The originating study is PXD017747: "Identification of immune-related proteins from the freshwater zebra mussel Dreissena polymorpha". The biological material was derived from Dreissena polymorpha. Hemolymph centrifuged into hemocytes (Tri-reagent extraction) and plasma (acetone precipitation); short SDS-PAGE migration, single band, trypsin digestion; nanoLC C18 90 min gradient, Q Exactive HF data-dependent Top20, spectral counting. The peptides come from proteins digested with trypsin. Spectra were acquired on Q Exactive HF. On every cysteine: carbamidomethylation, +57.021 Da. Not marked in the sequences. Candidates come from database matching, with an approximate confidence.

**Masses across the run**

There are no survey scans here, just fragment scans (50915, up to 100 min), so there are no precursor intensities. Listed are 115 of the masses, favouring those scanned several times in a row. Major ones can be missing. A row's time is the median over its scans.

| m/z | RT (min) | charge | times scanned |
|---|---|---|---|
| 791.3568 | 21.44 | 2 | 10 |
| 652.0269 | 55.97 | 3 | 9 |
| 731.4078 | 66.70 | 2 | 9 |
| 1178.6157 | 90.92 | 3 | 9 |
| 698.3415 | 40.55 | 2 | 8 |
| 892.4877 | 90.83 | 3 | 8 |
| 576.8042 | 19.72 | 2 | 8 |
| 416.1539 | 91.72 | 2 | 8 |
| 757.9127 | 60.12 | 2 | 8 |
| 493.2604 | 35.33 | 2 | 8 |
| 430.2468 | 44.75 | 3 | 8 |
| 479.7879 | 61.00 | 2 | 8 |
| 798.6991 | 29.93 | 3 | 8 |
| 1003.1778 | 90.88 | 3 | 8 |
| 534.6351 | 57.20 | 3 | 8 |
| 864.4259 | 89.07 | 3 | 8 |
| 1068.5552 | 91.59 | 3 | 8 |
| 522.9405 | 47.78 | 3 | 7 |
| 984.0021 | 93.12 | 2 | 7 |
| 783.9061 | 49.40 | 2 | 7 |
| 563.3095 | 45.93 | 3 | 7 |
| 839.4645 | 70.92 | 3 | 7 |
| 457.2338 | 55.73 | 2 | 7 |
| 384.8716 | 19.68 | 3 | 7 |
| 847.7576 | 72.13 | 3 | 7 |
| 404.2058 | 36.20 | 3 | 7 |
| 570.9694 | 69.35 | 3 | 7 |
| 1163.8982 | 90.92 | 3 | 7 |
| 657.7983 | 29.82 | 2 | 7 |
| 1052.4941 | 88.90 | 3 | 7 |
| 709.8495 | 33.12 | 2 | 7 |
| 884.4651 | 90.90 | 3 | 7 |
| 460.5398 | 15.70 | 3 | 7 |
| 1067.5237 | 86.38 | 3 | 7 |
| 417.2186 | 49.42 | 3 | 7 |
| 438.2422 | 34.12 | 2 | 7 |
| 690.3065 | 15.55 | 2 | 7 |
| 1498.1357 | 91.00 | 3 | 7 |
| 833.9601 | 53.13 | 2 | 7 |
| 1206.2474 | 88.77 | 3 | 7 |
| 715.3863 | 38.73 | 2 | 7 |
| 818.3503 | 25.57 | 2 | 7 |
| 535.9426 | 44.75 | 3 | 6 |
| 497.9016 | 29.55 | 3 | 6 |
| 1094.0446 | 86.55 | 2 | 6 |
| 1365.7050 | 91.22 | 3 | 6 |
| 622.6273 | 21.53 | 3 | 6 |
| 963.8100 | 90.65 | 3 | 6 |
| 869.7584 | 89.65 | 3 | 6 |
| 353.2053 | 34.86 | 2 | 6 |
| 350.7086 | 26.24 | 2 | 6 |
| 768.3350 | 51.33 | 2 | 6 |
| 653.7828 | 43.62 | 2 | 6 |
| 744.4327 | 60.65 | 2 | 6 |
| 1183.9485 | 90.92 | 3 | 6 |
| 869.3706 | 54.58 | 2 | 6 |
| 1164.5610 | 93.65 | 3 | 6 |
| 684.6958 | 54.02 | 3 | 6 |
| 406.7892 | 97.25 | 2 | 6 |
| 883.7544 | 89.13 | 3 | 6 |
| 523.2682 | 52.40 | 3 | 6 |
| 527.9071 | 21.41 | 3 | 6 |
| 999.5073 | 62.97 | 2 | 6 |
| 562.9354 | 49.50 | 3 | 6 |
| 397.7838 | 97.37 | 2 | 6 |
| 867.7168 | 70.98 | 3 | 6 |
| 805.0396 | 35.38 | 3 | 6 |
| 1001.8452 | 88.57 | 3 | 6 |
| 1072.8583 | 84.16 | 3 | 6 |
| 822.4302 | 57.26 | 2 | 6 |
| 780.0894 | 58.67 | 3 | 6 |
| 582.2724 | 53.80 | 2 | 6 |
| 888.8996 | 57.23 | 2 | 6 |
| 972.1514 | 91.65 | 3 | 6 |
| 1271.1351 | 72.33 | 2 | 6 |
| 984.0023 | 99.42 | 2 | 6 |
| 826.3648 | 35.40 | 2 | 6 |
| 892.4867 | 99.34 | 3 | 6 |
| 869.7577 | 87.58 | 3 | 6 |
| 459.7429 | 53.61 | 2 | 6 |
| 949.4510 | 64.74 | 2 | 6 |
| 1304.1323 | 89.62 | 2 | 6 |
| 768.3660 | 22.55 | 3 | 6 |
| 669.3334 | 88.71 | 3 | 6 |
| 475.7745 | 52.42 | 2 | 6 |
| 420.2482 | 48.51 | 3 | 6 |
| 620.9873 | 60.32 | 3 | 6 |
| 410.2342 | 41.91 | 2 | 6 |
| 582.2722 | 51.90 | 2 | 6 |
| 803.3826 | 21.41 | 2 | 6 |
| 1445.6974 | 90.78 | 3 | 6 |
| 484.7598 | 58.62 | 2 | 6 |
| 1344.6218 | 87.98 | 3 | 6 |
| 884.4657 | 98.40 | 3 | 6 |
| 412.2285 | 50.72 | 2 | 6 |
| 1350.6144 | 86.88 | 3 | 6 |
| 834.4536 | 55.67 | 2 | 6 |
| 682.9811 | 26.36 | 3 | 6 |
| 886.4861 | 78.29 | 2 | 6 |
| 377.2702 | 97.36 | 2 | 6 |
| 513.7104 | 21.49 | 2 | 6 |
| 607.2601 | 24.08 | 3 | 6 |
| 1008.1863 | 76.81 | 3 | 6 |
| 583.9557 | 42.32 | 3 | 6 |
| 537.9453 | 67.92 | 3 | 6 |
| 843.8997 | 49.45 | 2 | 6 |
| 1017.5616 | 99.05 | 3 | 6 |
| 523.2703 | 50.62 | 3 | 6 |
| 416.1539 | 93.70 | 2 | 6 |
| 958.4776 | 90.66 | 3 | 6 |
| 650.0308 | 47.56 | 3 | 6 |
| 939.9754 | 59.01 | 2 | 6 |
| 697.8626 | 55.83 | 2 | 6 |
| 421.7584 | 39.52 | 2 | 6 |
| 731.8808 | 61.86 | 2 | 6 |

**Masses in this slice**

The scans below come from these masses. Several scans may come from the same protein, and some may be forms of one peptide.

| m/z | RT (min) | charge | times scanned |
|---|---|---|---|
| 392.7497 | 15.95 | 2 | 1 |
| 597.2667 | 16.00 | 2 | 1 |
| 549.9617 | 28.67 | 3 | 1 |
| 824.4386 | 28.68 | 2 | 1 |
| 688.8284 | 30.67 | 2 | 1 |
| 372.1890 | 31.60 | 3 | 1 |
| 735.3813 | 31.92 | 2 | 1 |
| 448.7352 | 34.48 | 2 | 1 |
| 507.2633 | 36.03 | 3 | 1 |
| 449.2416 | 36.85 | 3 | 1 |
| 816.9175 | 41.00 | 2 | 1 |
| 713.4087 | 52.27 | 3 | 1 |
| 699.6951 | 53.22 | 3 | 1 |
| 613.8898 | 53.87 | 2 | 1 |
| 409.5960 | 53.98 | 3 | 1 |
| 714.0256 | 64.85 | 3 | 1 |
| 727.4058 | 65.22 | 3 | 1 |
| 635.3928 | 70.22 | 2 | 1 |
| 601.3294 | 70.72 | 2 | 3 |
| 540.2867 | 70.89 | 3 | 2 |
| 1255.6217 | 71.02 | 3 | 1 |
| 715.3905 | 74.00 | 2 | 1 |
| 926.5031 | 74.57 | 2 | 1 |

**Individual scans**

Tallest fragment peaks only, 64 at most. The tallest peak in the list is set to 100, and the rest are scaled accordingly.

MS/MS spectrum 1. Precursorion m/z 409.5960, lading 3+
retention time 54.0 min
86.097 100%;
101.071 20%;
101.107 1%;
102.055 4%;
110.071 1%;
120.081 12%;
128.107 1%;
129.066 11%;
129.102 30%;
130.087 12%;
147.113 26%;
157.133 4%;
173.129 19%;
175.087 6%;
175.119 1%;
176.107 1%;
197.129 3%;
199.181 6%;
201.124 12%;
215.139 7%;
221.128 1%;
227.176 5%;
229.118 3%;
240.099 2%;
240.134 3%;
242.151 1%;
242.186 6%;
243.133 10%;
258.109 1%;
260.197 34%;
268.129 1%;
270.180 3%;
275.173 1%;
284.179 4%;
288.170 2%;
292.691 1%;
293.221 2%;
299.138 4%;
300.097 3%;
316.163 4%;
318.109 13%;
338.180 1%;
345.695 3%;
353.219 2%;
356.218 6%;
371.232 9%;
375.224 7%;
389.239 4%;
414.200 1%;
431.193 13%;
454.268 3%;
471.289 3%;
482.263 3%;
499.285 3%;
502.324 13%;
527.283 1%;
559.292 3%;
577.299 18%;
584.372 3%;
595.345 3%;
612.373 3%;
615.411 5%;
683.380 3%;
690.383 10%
Interpreted peaks: y1 +K 147.113 | y2 +I 260.197 | y3 +E 389.239 | y4 +L 502.324 | y5 +L 615.411 | b2 +IK 242.186 | b3 +E 371.232 | b4 +Q 499.285 | b5 +L 612.373 | y1-H2O 129.102 | y1-NH3 130.087 | b3-H2O 353.219 | b4-NH3 482.263 | b5-NH3 595.345 | int. LL-CO 199.181 | int. LE-CO 215.139 | int. LL 227.176 | int. EQ-H2O 240.099 | int. QL 242.151 | int. LE 243.133 | int. EQ 258.109 | int. LLE 356.218 | imm. L/I 86.097 | imm. Q 101.071 | imm. K 101.107 | imm. E 102.055
Sequence: IKEQLLLEIK - 0.99
From: Fibrinogen C-terminal domain-containing protein (DPMN_055730, A0A9D4CR96)

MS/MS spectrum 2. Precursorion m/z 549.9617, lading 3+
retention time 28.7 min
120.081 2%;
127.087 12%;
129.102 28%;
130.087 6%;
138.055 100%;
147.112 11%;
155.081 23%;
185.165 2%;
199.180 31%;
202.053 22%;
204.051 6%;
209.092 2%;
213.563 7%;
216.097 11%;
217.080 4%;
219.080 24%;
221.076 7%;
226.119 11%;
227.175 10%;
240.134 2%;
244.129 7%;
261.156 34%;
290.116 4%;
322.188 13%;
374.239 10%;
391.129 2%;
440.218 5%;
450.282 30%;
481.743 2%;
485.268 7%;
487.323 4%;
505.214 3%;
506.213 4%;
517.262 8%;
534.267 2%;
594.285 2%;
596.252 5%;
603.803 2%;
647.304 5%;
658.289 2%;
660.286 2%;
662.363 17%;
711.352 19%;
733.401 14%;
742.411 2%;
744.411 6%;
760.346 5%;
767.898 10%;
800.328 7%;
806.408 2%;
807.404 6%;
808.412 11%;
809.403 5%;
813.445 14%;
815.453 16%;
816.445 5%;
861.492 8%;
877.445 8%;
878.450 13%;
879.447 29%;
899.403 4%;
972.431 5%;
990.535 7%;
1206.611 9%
Interpreted peaks: y1 +K 147.112 | y3 +FR 450.282 | y5 +PD 662.363 | y6 +A 733.401 | y7 +K 861.492 | y8 +E 990.535 | y10 +SE 1206.611 | y10²⁺ 603.803 | y12²⁺ +SQ 711.352 | y13²⁺ +L 767.898 | b2 +IL 227.175 | y1-H2O 129.102 | y1-NH3 130.087 | a2 199.180 | imm. F 120.081
Sequence: ILSQSEEKAPDFRK - 0.99
From: Fibrinogen C-terminal domain-containing protein (DPMN_055730, A0A9D4CR96)

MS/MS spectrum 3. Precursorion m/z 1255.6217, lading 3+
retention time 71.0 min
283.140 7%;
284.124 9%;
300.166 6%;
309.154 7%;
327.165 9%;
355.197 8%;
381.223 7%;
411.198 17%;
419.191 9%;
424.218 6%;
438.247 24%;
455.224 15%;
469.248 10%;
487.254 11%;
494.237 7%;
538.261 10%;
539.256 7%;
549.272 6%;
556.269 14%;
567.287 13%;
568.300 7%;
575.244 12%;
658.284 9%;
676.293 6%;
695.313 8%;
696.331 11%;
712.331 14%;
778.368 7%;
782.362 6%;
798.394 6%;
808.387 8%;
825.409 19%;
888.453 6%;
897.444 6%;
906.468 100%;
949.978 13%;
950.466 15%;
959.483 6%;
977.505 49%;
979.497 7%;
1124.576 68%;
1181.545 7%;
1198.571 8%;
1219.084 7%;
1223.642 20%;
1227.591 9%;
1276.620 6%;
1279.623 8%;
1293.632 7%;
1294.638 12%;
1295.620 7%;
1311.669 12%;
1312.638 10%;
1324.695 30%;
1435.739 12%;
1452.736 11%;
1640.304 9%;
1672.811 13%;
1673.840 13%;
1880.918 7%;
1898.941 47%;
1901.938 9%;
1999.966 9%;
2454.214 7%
Interpreted peaks: y3 +PHK 381.223 | y4 +G 438.247 | y5 +E 567.287 | y6 +E 696.331 | y8 +PL 906.468 | y9 +A 977.505 | y10 +F 1124.576 | y11 +V 1223.642 | y12 +T 1324.695 | y13 +Q 1452.736 | y15 +GY 1672.811 | y17 +PE 1898.941 | y17²⁺ 949.978 | y18 +T 1999.966 | y22 2454.214 | y22²⁺ 1227.591 | b5 487.254 | b9 897.444 | b12 +TAE 1198.571 | b13 +L 1311.669 | y5-H2O 549.272 | y8-H2O 888.453 | y9-H2O 959.483 | y13-NH3 1435.739 | y17-H2O 1880.918 | y22-NH3²⁺ 1219.084 | b4-H2O 355.197 | b5-H2O 469.248 | b12-NH3 1181.545 | b13-H2O 1293.632 | b13-NH3 1294.638 | int. PQG 283.140 | int. PEG 284.124 | int. PTQ-H2O 309.154 | int. PTQ 327.165 | int. PQGQ 411.198 | int. PTQQ 455.224 | int. PTQQT 556.269 | int. PEGYQ 575.244 | int. PEGYQT 676.293
Sequence: VTATNPQGQTAELPTQQTPEGYQTVFAPLEEGPHK - 0.99
From: Uncharacterized protein (DPMN_118122, A0A9D4JN80)

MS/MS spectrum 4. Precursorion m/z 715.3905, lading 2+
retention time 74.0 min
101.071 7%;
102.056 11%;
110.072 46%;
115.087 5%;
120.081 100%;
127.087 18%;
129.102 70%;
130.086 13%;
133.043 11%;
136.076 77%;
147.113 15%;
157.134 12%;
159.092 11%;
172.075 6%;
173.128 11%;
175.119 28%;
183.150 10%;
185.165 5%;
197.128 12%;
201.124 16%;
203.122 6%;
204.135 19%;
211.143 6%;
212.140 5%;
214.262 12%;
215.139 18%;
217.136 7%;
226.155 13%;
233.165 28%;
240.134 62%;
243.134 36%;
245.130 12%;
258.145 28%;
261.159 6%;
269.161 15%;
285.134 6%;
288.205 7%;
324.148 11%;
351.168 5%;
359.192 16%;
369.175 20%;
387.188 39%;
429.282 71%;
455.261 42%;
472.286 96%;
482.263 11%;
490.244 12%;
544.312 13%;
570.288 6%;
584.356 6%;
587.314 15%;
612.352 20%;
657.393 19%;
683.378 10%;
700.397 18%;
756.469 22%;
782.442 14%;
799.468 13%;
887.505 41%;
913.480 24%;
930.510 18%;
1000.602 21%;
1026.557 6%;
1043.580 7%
Interpreted peaks: y1 +K 147.113 | y2 +G 204.135 | y4 +PK[+43.0058] 472.286 | y5 +D 587.314 | y6 +L 700.397 | y7 +V 799.468 | y8 +M 930.510 | y9 +I 1043.580 | b3 +GSL 258.145 | b4 +E 387.188 | y1-H2O 129.102 | y1-NH3 130.086 | y4-NH3 455.261 | y5-NH3 570.288 | y6-NH3 683.378 | y7-NH3 782.442 | y8-NH3 913.480 | y9-NH3 1026.557 | b3-H2O 240.134 | b4-H2O 369.175 | b5-H2O 482.263 | a4 359.192 | imm. E 102.056
Sequence: GSLEIMVLDPK[+43.0058]GK - 0.90
From: Uncharacterized protein (DPMN_118122, A0A9D4JN80)

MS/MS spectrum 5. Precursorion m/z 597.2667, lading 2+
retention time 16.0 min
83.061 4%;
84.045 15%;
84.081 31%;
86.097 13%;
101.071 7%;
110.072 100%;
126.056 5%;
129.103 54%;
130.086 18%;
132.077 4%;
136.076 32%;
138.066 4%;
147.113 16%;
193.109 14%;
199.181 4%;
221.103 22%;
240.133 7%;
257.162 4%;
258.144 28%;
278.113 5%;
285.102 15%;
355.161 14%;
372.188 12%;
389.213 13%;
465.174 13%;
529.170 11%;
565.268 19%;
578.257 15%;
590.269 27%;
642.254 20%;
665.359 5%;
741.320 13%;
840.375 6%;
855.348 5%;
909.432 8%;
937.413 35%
Interpreted peaks: y1 +K 147.113 | y3 +NQ 389.213 | y5 +IY 665.359 | y7 +ED 909.432 | b2 +HM[+15.9949] 285.102 | b4 +ED 529.170 | b5 +I 642.254 | y1-H2O 129.103 | y1-NH3 130.086 | y2-H2O 257.162 | y2-NH3 258.144 | y3-NH3 372.188 | b2-CH4SO 221.103 | b4-CH4SO 465.174 | b5-CH4SO 578.257 | b6-CH4SO 741.320 | precursor-CH4SO²⁺ 565.268 | int. YN 278.113 | imm. E-H2O 84.045 | imm. K-NH3 84.081 | imm. L/I 86.097 | imm. Q 101.071 | imm. H 110.072 | imm. Y 136.076
Sequence: HM[+15.9949]EDIYNQK - 0.99
From: Fibrinogen C-terminal domain-containing protein (DPMN_055730, A0A9D4CR96)

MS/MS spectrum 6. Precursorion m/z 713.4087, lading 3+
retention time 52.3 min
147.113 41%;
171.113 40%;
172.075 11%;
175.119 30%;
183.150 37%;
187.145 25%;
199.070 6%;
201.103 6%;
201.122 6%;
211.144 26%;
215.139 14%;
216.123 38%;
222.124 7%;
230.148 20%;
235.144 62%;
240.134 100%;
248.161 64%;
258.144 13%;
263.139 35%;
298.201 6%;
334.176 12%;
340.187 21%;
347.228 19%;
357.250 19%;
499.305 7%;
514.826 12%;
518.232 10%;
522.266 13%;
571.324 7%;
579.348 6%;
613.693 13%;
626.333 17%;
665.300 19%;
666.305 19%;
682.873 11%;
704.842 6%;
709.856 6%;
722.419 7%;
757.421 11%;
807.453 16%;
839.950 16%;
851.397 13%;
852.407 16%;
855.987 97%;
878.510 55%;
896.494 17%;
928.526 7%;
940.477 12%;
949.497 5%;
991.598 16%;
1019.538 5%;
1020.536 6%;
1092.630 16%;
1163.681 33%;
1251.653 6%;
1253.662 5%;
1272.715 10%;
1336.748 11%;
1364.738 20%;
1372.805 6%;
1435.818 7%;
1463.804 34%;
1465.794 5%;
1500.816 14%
Interpreted peaks: y1 +K 147.113 | y2 +T 248.161 | y3 +V 347.228 | y9²⁺ 514.826 | y10²⁺ +E 579.348 | y11 +D 1272.715 | y13 +EV 1500.816 | y14²⁺ +I 807.453 | y15²⁺ +P 855.987 | y16³⁺ +K 613.693 | b2 +GL 171.113 | b15²⁺ 839.950 | b16²⁺ +I 896.494 | y2-H2O 230.148 | int. PIE 340.187
Sequence: GLEKPIEVDETRPITIVTK - 0.99
From: Uncharacterized protein (DPMN_118122, A0A9D4JN80)

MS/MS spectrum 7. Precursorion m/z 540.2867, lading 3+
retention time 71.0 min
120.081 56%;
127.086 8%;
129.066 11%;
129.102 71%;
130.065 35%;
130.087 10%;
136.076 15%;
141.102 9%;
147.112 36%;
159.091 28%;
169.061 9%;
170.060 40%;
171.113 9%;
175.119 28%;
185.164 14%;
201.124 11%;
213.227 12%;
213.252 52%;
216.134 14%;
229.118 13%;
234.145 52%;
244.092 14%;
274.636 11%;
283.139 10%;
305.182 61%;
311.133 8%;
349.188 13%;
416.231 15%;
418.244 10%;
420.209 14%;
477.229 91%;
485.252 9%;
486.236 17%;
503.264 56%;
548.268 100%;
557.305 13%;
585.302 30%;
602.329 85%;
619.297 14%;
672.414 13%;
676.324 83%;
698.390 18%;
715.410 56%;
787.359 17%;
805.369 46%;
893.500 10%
Interpreted peaks: y1 +K 147.112 | y2 +S 234.145 | y3 +A 305.182 | y4 +D 420.209 | y5 +G 477.229 | y6 +A 548.268 | y6²⁺ 274.636 | y8 +GA 676.324 | y9 +E 805.369 | b4 503.264 | b5 +V 602.329 | b6 +L 715.410 | y1-H2O 129.102 | y1-NH3 130.087 | y2-H2O 216.134 | y9-H2O 787.359 | b4-H2O 485.252 | b4-NH3 486.236 | b5-NH3 585.302 | b6-NH3 698.390 | int. GA 129.066 | int. VE-CO 201.124 | int. VE 229.118 | int. AGD 244.092 | int. PFK[+43.0058] 416.231 | int. FK[+43.0058]V 418.244 | imm. F 120.081
Sequence: SPFK[+43.0058]VLVEGAAGDASK - 0.75 or [+43.0058]-SPFKVLVEGAAGDASK - 0.10
The site of the modification is ambiguous.
From: Uncharacterized protein (DPMN_118122, A0A9D4JN80)

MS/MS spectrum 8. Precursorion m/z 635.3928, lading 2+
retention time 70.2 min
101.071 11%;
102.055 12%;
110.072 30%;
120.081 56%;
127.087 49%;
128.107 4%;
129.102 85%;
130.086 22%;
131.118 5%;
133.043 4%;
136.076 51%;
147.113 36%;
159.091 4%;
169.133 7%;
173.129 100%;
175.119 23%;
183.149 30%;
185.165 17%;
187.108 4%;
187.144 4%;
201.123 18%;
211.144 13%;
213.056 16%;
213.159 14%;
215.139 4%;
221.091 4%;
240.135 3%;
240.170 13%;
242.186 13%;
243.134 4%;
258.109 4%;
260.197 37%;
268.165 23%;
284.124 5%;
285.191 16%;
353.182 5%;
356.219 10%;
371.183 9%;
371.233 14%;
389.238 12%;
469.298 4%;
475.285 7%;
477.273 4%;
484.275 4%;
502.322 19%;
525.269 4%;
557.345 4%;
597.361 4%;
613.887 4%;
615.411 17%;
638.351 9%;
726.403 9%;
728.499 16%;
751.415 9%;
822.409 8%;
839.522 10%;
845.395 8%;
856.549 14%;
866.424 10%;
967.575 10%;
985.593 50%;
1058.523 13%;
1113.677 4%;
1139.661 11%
Against scan 1, this peptide measures about 43.00 Da heavier. Shared peaks include scan 1's y1, y2, y3, y4 and y5. Moved by the same mass: that scan's b2 to 285.191.
Interpreted peaks: y1 +K 147.113 | y2 +I 260.197 | y3 +E 389.238 | y4 +L 502.322 | y5 +L 615.411 | y6 +L 728.499 | y7 +Q 856.549 | y8 +E 985.593 | b2 +IK[+43.0058] 285.191 | y1-H2O 129.102 | y1-NH3 130.086 | y2-H2O 242.186 | y3-H2O 371.233 | y7-NH3 839.522 | y8-H2O 967.575 | y9-NH3 1139.661 | b2-NH3 268.165 | b4-NH3 525.269 | b5-NH3 638.351 | int. LLE 356.219 | int. LLLE 469.298 | int. EQLL 484.275 | imm. Q 101.071 | imm. E 102.055
Sequence: IK[+43.0058]EQLLLEIK - 0.60 or [+43.0058]-IKEQLLLEIK - 0.30
The site of the modification is ambiguous.
From: Fibrinogen C-terminal domain-containing protein (DPMN_055730, A0A9D4CR96)

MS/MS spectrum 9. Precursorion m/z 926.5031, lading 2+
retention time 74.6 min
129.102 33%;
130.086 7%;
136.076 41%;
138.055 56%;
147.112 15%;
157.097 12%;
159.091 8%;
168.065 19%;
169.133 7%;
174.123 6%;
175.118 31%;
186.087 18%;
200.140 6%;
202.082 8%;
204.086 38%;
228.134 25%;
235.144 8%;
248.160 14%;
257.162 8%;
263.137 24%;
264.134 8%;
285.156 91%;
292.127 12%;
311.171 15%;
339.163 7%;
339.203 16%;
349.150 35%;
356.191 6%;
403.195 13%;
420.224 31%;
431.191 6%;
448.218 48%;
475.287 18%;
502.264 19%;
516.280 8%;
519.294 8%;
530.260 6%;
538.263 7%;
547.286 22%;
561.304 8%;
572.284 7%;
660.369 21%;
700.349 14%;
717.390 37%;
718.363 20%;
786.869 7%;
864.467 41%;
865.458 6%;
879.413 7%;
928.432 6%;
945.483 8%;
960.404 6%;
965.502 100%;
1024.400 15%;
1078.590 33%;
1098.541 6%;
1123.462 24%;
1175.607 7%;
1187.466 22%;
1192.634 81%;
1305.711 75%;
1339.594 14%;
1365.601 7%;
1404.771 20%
Interpreted peaks: y1 +K 147.112 | y2 +T 248.160 | y4 +NI 475.287 | y7 +GGQ 717.390 | y9 +TF 965.502 | y10 +I 1078.590 | y12 +IN 1305.711 | y13 +V 1404.771 | b2 +VG 157.097 | b3 +Q 285.156 | b4 +Y 448.218 | b5 +V 547.286 | b6 +I 660.369 | b11 1192.634 | y1-NH3 130.086 | b4-NH3 431.191 | b5-NH3 530.260 | b11-NH3 1175.607 | a2 129.102 | a3 257.162 | a4 420.224 | a5 519.294 | int. GQ 186.087 | int. IN-CO 200.140 | int. IN 228.134 | int. YV-CO 235.144 | int. YV 263.137 | int. QY-CO 264.134 | int. QY 292.127 | int. GQY 349.150 | int. QNI 356.191 | imm. Y 136.076
Sequence: VGQYVINITFGGQNITK - 0.99
From: Uncharacterized protein (DPMN_118122, A0A9D4JN80)

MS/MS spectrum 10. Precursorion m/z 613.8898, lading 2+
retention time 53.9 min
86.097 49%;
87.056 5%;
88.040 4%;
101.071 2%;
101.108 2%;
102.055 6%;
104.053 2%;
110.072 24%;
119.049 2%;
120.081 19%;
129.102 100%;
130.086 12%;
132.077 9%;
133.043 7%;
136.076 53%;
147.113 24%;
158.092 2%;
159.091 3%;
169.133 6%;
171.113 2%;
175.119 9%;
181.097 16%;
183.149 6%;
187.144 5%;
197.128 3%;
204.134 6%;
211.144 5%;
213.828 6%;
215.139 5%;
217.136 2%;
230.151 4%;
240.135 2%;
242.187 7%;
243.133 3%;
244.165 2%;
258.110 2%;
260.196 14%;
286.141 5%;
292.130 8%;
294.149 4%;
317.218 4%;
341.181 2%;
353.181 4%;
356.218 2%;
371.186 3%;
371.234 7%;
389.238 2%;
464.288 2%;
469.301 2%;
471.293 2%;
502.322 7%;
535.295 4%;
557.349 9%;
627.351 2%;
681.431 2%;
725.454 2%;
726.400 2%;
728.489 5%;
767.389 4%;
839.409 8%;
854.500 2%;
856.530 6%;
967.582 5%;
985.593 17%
The same neutral mass as scan 1, in a different charge state and at about the same time. The peaks in common include that scan's b2, y1, y2, y3 and y4.
Interpreted peaks: y1 +K 147.113 | y2 +I 260.196 | y3 +E 389.238 | y4 +L 502.322 | y6 +LL 728.489 | y8 +EQ 985.593 | y9²⁺ +K 557.349 | b2 +IK 242.187 | b6 725.454 | b8 +LE 967.582 | y1-H2O 129.102 | y1-NH3 130.086 | int. LLE 356.218 | int. LLLE 469.301 | imm. L/I 86.097 | imm. Q 101.071 | imm. K 101.108 | imm. E 102.055
Sequence: IKEQLLLEIK - 0.99
From: Fibrinogen C-terminal domain-containing protein (DPMN_055730, A0A9D4CR96)

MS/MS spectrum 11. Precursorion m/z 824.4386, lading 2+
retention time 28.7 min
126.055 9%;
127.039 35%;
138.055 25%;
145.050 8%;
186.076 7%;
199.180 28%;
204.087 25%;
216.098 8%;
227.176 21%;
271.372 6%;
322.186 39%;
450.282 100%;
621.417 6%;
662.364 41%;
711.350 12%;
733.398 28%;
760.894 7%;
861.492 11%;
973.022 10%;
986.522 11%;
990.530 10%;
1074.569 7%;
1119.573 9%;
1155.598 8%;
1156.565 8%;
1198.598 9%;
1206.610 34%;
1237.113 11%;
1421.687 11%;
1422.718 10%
The same neutral mass as scan 2, at another charge and at about the same time. Recurring here: scan 2's b2, y3, y5, y6, y7, y8, y10 and y12²⁺.
Interpreted peaks: y3 +FRK 450.282 | y5 +PD 662.364 | y6 +A 733.398 | y7 +K 861.492 | y8 +E 990.530 | y9 +E 1119.573 | y10 +S 1206.610 | y12 +SQ 1421.687 | y12²⁺ 711.350 | b2 +IL 227.176 | b9 986.522 | b11 +PD 1198.598 | a2 199.180 | int. SQ 216.098
Sequence: ILSQSEEKAPDFRK - 0.99
From: Fibrinogen C-terminal domain-containing protein (DPMN_055730, A0A9D4CR96)

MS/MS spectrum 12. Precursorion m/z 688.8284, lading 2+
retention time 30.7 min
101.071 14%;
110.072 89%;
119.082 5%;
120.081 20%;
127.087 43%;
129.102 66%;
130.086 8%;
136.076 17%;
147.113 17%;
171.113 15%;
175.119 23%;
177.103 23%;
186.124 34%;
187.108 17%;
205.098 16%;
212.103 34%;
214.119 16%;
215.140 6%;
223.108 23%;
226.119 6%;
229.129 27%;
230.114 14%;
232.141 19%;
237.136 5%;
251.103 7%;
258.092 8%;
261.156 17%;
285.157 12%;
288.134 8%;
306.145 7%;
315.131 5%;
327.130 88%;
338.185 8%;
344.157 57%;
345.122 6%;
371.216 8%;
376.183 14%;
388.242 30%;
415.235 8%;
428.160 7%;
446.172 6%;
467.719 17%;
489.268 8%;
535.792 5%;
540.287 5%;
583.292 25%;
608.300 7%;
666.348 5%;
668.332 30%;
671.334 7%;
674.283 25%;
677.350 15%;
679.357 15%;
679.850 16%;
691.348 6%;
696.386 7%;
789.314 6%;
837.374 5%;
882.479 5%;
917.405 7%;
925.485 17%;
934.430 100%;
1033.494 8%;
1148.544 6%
Interpreted peaks: y1 +K 147.113 | y2 +N 261.156 | y3 +D 376.183 | y4 +I 489.268 | y6 +ST 677.350 | y7 +C 837.374 | y8 +P 934.430 | y8²⁺ 467.719 | y9 +V 1033.494 | b2 +GK[+43.0058] 229.129 | b3 +D 344.157 | y1-H2O 129.102 | y1-NH3 130.086 | y8-NH3 917.405 | b2-NH3 212.103 | b3-NH3 327.130 | int. PCS 345.122 | int. PCST 446.172 | int. PCSTID 674.283
Sequence: GK[+43.0058]DVPCSTIDNK - 0.90
From: Uncharacterized protein (DPMN_118122, A0A9D4JN80)

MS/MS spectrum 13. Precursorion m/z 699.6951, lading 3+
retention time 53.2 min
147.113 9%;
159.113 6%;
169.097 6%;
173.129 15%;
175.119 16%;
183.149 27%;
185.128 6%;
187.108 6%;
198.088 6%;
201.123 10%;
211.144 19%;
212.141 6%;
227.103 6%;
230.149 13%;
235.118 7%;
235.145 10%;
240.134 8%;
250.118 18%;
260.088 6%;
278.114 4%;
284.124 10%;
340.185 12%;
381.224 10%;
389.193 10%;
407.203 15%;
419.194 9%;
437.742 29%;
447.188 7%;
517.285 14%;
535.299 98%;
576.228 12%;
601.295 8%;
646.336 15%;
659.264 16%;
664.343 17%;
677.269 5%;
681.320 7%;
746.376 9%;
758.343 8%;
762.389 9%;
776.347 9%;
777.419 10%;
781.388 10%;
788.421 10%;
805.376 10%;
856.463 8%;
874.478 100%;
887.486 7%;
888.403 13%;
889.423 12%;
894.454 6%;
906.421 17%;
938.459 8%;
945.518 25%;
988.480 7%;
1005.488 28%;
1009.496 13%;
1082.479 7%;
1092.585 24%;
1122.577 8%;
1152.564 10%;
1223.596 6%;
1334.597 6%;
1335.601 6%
Interpreted peaks: y1 +K 147.113 | y3 +PH 381.224 | y5 +PG 535.299 | y6 +E 664.343 | y7 +L 777.419 | y8 +P 874.478 | y8²⁺ 437.742 | y9 +A 945.518 | y10 +F 1092.585 | b2 +TK 230.149 | b7 805.376 | b8 +T 906.421 | b9 +V 1005.488 | b10 +F 1152.564 | b11 +A 1223.596 | y6-H2O 646.336 | y8-H2O 856.463 | b2-H2O 212.141 | b8-H2O 888.403 | int. AP 169.097 | int. TV-CO 173.129 | int. PL-CO 183.149 | int. TV 201.123 | int. PL 211.144 | int. PE 227.103 | int. PH 235.118 | int. PEG 284.124 | int. PLE 340.185 | int. PGPH 389.193 | int. PEGY 447.188 | int. PEGYE 576.228
Sequence: TKPEGYETVFAPLEPGPHK - 0.99
From: Uncharacterized protein (DPMN_118122, A0A9D4JN80)

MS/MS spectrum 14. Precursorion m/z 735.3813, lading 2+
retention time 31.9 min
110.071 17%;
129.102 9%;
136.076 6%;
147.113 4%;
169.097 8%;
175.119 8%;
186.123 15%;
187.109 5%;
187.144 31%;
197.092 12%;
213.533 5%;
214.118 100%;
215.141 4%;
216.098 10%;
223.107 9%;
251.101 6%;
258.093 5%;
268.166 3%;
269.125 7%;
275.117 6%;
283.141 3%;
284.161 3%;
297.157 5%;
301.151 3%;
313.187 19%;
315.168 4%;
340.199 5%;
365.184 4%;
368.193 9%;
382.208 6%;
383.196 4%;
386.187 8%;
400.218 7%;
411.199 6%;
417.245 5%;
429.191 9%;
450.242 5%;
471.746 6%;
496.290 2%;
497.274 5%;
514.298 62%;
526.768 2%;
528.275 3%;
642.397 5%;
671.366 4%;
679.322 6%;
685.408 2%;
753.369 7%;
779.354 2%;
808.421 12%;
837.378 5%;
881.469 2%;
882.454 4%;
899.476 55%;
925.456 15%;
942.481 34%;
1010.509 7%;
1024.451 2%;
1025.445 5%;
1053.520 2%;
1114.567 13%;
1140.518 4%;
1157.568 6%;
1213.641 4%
Interpreted peaks: y1 +K 147.113 | y4 +GNV 417.245 | y5 +P 514.298 | y8 +PCK[+43.0058] 942.481 | y8²⁺ 471.746 | y10 +SQ 1157.568 | b2 +VN 214.118 | b3 +V 313.187 | b4 +S 400.218 | b5 +Q 528.275 | b9 1053.520 | y1-H2O 129.102 | y5-NH3 497.274 | y8-NH3 925.456 | b2-NH3 197.092 | b4-H2O 382.208 | b4-NH3 383.196 | a2 186.123 | int. VS-H2O 169.097 | int. VS 187.109 | int. SQ 216.098 | int. PC 258.093 | int. PGN 269.125 | int. NVS-H2O 283.141 | int. VSQ-H2O 297.157 | int. NVS 301.151 | int. VSQ 315.168 | int. PGNV 368.193 | int. PCK[+43.0058] 429.191
Sequence: VNVSQPCK[+43.0058]PGNVK - 0.80 or anything else - 0.20
From: Uncharacterized protein (DPMN_118122, A0A9D4JN80), if the peptide is right

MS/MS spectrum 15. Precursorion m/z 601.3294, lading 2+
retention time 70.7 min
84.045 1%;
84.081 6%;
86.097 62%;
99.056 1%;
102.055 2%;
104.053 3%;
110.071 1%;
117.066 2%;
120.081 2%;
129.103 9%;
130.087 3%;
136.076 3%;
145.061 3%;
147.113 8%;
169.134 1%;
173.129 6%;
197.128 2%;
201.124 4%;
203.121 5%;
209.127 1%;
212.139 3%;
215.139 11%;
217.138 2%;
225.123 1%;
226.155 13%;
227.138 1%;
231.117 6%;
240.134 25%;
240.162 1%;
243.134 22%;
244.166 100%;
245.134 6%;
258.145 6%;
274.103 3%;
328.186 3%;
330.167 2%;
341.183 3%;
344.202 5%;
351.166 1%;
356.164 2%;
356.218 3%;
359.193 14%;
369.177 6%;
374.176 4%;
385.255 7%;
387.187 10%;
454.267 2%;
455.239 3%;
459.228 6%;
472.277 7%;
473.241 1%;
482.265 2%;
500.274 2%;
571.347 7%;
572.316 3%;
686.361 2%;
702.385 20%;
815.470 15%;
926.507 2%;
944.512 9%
Relative to scan 4, this peptide measures about 228.12 Da lighter. Recurring here: scan 4's b3, b4 and y1. Moved by the same mass: that scan's y4 to 244.166 (y2 here), y5 to 359.193 (y3 here), y6 to 472.277 (y4 here), y7 to 571.347 (y5 here), y8 to 702.385 (y6 here).
Interpreted peaks: y1 +K 147.113 | y2 +P 244.166 | y3 +D 359.193 | y4 +L 472.277 | y5 +V 571.347 | y6 +M 702.385 | y7 +I 815.470 | y8 +E 944.512 | b2 +GS 145.061 | b3 +L 258.145 | b4 +E 387.187 | b5 +I 500.274 | y1-H2O 129.103 | y1-NH3 130.087 | y2-H2O 226.155 | y2-NH3 227.138 | y3-H2O 341.183 | y4-H2O 454.267 | y8-H2O 926.507 | b3-H2O 240.134 | b4-H2O 369.177 | b5-H2O 482.265 | a2 117.066 | int. SL-CO 173.129 | int. SL 201.124 | int. MV-CO 203.121 | int. LE-CO 215.139 | int. IM-CO 217.138 | int. LE-H2O 225.123 | int. MV 231.117 | int. LE 243.134 | int. IM 245.134 | int. VLD 328.186 | int. SLE 330.167 | int. IMV 344.202 | int. EIM-H2O 356.164 | int. LEI 356.218 | int. EIM 374.176 | int. MVLD 459.228 | int. EIMV 473.241 | imm. E-H2O 84.045 | imm. K-NH3 84.081 | imm. L/I 86.097 | imm. E 102.055 | imm. M 104.053
Sequence: GSLEIMVLDPK - 0.99
From: Uncharacterized protein (DPMN_118122, A0A9D4JN80)

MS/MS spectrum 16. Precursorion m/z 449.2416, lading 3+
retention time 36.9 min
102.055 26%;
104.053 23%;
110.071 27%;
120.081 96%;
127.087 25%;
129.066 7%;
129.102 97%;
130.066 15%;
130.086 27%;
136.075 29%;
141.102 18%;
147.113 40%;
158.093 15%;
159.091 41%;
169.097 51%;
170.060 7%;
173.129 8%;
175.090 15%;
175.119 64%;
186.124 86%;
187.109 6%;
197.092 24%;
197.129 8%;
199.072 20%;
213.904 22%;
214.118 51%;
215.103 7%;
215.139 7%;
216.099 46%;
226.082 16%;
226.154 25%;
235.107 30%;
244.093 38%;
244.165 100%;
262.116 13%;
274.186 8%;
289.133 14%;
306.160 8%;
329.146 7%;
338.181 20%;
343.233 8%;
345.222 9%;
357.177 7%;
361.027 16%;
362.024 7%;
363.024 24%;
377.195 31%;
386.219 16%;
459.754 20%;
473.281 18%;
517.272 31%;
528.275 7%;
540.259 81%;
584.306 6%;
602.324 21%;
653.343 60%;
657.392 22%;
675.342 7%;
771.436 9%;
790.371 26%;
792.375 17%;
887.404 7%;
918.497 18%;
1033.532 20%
Interpreted peaks: y1 +K 147.113 | y2 +P 244.165 | y3 +V 343.233 | y6 +GKE 657.392 | y7 +N 771.436 | y7²⁺ 386.219 | y8 +F 918.497 | y8²⁺ 459.754 | y9 +D 1033.532 | y9²⁺ 517.272 | b2 +VN 214.118 | y1-H2O 129.102 | y1-NH3 130.086 | y2-H2O 226.154 | b2-NH3 197.092 | a2 186.124 | int. NVD 329.146 | imm. E 102.055 | imm. F 120.081
Sequence: VNVDFNGKEVPK - 0.99
From: Uncharacterized protein (DPMN_118122, A0A9D4JN80)

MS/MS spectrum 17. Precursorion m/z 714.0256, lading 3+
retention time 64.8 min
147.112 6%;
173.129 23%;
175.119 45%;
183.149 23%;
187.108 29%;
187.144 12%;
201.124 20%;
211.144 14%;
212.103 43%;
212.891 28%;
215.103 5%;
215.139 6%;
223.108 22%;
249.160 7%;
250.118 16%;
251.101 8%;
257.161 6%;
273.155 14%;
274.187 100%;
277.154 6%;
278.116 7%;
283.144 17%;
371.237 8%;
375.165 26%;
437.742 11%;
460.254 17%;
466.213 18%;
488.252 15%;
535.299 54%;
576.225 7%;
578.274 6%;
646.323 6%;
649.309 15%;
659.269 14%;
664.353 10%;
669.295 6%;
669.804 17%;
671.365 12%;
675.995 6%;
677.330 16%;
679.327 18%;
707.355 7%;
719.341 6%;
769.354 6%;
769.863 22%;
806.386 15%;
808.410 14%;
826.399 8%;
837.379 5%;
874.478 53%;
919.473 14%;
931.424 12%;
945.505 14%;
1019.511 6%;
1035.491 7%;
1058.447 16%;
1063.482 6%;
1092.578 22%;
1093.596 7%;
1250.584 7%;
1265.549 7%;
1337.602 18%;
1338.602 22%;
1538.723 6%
Interpreted peaks: y1 +K 147.112 | y5 535.299 | y8 +PLE 874.478 | y8²⁺ 437.742 | y9 +A 945.505 | y10 +F 1092.578 | b2 +TK[+43.0058] 273.155 | b6 719.341 | y6-H2O 646.323 | b8-H2O 931.424 | b8-H2O²⁺ 466.213 | int. PEGYE 576.225
Sequence: TK[+43.0058]PEGYETVFAPLEPGPHK - 0.35 or anything else - 0.65
From: Uncharacterized protein (DPMN_118122, A0A9D4JN80), if the peptide is right

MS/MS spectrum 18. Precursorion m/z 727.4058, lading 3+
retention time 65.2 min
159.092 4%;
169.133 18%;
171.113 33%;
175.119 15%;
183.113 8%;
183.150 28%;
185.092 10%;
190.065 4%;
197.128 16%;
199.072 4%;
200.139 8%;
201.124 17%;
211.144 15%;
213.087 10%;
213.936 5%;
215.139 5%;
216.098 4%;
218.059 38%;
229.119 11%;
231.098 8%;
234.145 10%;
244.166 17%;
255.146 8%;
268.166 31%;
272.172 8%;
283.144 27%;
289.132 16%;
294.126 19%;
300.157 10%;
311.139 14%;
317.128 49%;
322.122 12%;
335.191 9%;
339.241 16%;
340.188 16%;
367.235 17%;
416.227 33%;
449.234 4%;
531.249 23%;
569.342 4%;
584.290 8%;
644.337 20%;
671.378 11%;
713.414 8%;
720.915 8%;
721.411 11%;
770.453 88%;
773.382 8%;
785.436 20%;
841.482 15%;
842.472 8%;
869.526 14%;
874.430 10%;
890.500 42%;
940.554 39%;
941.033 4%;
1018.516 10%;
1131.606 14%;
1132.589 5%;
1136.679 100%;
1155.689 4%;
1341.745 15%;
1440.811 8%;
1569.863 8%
Interpreted peaks: y2 +SK 234.145 | y3 +T 335.191 | y4 +N 449.234 | y10 1155.689 | y12 +GE 1341.745 | y12²⁺ 671.378 | y13 +V 1440.811 | y13²⁺ 720.915 | y14 +E 1569.863 | y14²⁺ 785.436 | y16²⁺ +PI 890.500 | y17²⁺ +T 941.033 | b2 +GL 171.113 | b3 +E 300.157 | y3-H2O²⁺ 159.092 | y10-H2O²⁺ 569.342 | precursor-H2O³⁺ 721.411
Sequence: GLETPIEVGEIRPVQINTSK - 0.99
From: Uncharacterized protein (DPMN_118122, A0A9D4JN80)

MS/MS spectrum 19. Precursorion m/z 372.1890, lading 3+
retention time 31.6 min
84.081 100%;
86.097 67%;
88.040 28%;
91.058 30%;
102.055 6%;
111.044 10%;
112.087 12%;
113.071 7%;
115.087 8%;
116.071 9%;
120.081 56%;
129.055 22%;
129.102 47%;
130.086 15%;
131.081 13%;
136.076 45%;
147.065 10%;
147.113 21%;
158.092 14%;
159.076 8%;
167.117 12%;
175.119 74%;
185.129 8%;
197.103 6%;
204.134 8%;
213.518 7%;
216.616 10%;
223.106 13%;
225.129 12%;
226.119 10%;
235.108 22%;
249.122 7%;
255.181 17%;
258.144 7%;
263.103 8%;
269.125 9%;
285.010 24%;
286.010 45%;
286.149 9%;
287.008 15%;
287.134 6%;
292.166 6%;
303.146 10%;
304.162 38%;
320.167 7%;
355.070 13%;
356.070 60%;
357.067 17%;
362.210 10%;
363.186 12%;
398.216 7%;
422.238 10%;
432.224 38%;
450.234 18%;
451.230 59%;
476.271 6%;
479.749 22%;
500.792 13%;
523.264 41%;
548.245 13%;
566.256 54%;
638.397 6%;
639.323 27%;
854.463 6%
Interpreted peaks: y1 +R 175.119 | y2 +E 304.162 | y3 +F 451.230 | y3²⁺ 226.119 | y4 +D 566.256 | b2 +KY 292.166 | b4 +GT 450.234 | y1-NH3 158.092 | y2-H2O 286.149 | y2-NH3 287.134 | y4-H2O 548.245 | b4-H2O 432.224 | b4-H2O²⁺ 216.616 | a4 422.238 | int. GTV 258.144 | imm. K-NH3 84.081 | imm. D 88.040 | imm. E 102.055 | imm. R-NH3 112.087 | imm. F 120.081 | imm. Y 136.076
Sequence: KYGTVDFER - 0.99
From: Fibrinogen C-terminal domain-containing protein (DPMN_055730, A0A9D4CR96)

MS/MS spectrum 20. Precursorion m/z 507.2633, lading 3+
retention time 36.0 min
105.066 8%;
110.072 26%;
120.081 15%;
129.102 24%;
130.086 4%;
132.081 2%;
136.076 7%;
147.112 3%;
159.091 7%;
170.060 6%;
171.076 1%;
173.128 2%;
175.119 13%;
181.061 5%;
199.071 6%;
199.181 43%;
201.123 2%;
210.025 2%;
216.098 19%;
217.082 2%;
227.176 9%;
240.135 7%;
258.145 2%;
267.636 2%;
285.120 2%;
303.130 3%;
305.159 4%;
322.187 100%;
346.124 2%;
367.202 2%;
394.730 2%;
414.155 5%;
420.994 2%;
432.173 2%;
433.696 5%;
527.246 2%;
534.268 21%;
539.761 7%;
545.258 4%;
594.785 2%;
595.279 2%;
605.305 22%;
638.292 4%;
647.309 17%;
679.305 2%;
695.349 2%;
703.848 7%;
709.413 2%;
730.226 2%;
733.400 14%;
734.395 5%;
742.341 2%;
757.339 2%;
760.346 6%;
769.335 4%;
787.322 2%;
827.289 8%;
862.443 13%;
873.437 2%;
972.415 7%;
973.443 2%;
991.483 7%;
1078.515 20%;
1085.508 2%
Compared with scan 11, this peptide measures about 128.09 Da lighter. Recurring here: that scan's b2. Moved by the same mass: scan 11's y3 to 322.187 (y2 here), y5 to 534.268 (y4 here), y6 to 605.305 (y5 here), y7 to 733.400 (y6 here), y8 to 862.443 (y7 here).
Interpreted peaks: y1 +R 175.119 | y2 +F 322.187 | y4 +PD 534.268 | y4²⁺ 267.636 | y5 +A 605.305 | y6 +K 733.400 | y6²⁺ 367.202 | y7 +E 862.443 | y8 +E 991.483 | y9 +S 1078.515 | y9²⁺ 539.761 | y11²⁺ +SQ 647.309 | y12²⁺ +L 703.848 | b2 +IL 227.176 | y2-NH3 305.159 | y10-H2O²⁺ 594.785 | y10-NH3²⁺ 595.279 | a2 199.181 | int. LS-CO 173.128 | int. SE-H2O 199.071 | int. LS 201.123 | int. SQ 216.098 | int. SE 217.082 | int. EK-H2O 240.135 | int. EK 258.145 | int. SQS-H2O 285.120 | int. SQS 303.130 | int. SEE 346.124 | int. SQSE 432.173 | imm. F 120.081
Sequence: ILSQSEEKAPDFR - 0.99
From: Fibrinogen C-terminal domain-containing protein (DPMN_055730, A0A9D4CR96)

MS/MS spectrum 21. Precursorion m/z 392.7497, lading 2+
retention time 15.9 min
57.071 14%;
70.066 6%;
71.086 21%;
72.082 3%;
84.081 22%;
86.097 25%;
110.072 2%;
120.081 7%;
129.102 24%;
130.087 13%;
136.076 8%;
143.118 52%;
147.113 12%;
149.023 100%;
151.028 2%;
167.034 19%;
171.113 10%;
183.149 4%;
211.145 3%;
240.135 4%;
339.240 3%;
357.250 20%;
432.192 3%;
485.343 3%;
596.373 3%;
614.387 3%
Interpreted peaks: y1 +K 147.113 | y3 +PI 357.250 | y4 +K 485.343 | y5 +E 614.387 | b2 +GL 171.113 | y1-H2O 129.102 | y1-NH3 130.087 | y3-H2O 339.240 | y5-H2O 596.373 | a2 143.118 | imm. P 70.066 | imm. K-NH3 84.081 | imm. L/I 86.097
Sequence: GLEKPIK - 0.85 or anything else - 0.15
From: Uncharacterized protein (DPMN_118122, A0A9D4JN80)

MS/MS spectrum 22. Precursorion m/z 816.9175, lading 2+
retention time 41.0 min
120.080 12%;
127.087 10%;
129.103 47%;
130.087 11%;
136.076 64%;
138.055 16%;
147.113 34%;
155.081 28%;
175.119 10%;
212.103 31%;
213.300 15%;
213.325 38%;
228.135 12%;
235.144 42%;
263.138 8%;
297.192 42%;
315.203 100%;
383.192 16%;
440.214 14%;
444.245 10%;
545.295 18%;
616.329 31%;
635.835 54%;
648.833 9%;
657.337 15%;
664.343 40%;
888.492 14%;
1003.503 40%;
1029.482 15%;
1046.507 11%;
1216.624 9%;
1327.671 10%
Interpreted peaks: y1 +K 147.113 | y3 +PA 315.203 | y4 +E 444.245 | y5 +T 545.295 | y6 +A 616.329 | y10 1003.503 | y13²⁺ +PGL 635.835 | y14 +G 1327.671 | y14²⁺ 664.343 | y1-H2O 129.103 | y1-NH3 130.087 | y3-H2O 297.192 | int. GP-CO 127.087 | int. GP 155.081 | int. GPG 212.103 | int. PGLD 383.192 | imm. Y 136.076
Sequence: [+43.0058]-VYGPGLDSGKATEPAK - 0.80 or anything else - 0.20
From: Uncharacterized protein (DPMN_118122, A0A9D4JN80), if the peptide is right

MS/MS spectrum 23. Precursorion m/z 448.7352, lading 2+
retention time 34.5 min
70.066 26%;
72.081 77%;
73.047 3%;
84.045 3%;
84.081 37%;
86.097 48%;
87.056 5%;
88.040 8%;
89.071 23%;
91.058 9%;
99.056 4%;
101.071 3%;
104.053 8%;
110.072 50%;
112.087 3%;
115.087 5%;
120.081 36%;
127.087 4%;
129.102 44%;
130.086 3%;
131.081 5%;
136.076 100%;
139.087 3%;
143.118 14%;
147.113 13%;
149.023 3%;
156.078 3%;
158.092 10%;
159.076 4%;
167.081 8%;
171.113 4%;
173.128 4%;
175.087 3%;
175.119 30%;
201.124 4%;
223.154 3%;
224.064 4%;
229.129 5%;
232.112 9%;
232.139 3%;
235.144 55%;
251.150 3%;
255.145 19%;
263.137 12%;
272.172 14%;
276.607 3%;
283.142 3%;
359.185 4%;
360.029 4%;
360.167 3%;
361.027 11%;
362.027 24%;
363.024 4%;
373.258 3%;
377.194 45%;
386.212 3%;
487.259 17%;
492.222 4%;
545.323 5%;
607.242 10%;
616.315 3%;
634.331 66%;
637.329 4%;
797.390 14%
Interpreted peaks: y1 +R 175.119 | y2 +P 272.172 | y3 +N 386.212 | y4 +T 487.259 | y5 +F 634.331 | y6 +Y 797.390 | b2 +VY 263.137 | y1-NH3 158.092 | y2-NH3 255.145 | y5-H2O 616.315 | a2 235.144 | imm. P 70.066 | imm. V 72.081 | imm. N 87.056 | imm. R-NH3 112.087 | imm. F 120.081 | imm. Y 136.076
Sequence: VYFTNPR - 0.99
From: Uncharacterized protein (DPMN_118122, A0A9D4JN80)

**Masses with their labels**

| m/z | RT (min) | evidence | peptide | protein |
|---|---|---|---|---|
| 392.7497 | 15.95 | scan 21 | GLEKPIK | Uncharacterized protein (A0A9D4JN80) |
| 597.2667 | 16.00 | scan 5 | HM[+15.9949]EDIYNQK | Fibrinogen C-terminal domain-containing protein (A0A9D4CR96) |
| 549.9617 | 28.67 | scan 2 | ILSQSEEKAPDFRK | Fibrinogen C-terminal domain-containing protein (A0A9D4CR96) |
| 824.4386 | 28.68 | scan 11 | ILSQSEEKAPDFRK | Fibrinogen C-terminal domain-containing protein (A0A9D4CR96) |
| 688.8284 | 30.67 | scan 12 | GK[+43.0058]DVPCSTIDNK | Uncharacterized protein (A0A9D4JN80) |
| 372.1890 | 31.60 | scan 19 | KYGTVDFER | Fibrinogen C-terminal domain-containing protein (A0A9D4CR96) |
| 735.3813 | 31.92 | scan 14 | VNVSQPCK[+43.0058]PGNVK (uncertain) | Uncharacterized protein (A0A9D4JN80), if the peptide is right |
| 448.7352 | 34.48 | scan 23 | VYFTNPR | Uncharacterized protein (A0A9D4JN80) |
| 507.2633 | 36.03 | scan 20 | ILSQSEEKAPDFR | Fibrinogen C-terminal domain-containing protein (A0A9D4CR96) |
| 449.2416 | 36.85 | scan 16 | VNVDFNGKEVPK | Uncharacterized protein (A0A9D4JN80) |
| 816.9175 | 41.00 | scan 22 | [+43.0058]-VYGPGLDSGKATEPAK (uncertain) | Uncharacterized protein (A0A9D4JN80), if the peptide is right |
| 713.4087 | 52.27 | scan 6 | GLEKPIEVDETRPITIVTK | Uncharacterized protein (A0A9D4JN80) |
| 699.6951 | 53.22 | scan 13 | TKPEGYETVFAPLEPGPHK | Uncharacterized protein (A0A9D4JN80) |
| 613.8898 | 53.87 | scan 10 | IKEQLLLEIK | Fibrinogen C-terminal domain-containing protein (A0A9D4CR96) |
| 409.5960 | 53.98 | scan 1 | IKEQLLLEIK | Fibrinogen C-terminal domain-containing protein (A0A9D4CR96) |
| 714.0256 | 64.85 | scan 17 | TK[+43.0058]PEGYETVFAPLEPGPHK (only a guess) | Uncharacterized protein (A0A9D4JN80), if the peptide is right |
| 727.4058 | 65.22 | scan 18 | GLETPIEVGEIRPVQINTSK | Uncharacterized protein (A0A9D4JN80) |
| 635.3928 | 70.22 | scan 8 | IK[+43.0058]EQLLLEIK (site uncertain) | Fibrinogen C-terminal domain-containing protein (A0A9D4CR96) |
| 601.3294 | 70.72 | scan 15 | GSLEIMVLDPK | Uncharacterized protein (A0A9D4JN80) |
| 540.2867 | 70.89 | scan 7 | SPFK[+43.0058]VLVEGAAGDASK (site uncertain) | Uncharacterized protein (A0A9D4JN80) |
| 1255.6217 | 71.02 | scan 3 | VTATNPQGQTAELPTQQTPEGYQTVFAPLEEGPHK | Uncharacterized protein (A0A9D4JN80) |
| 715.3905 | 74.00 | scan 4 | GSLEIMVLDPK[+43.0058]GK | Uncharacterized protein (A0A9D4JN80) |
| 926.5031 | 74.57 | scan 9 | VGQYVINITFGGQNITK | Uncharacterized protein (A0A9D4JN80) |

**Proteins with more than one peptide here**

- Scans 1, 2, 5, 8, 10, 11, 19 and 20: 5 peptides of Fibrinogen C-terminal domain-containing protein (DPMN_055730, A0A9D4CR96). These scans cover residues 112-144 and 238-246 of its 395 residues.
- Scans 3, 4, 6, 7, 9, 12, 13, 15, 16, 18, 21 and 23: 12 peptides of Uncharacterized protein (DPMN_118122, A0A9D4JN80). These scans cover residues 87-99, 141-156, 324-340, 587-598, 1281-1287, 1730-1748, 1825-1831, 2060-2078, 2110-2129, 2139-2173 and 2269-2280 of its 3838 residues. Scans 14, 17 and 22 may belong here too.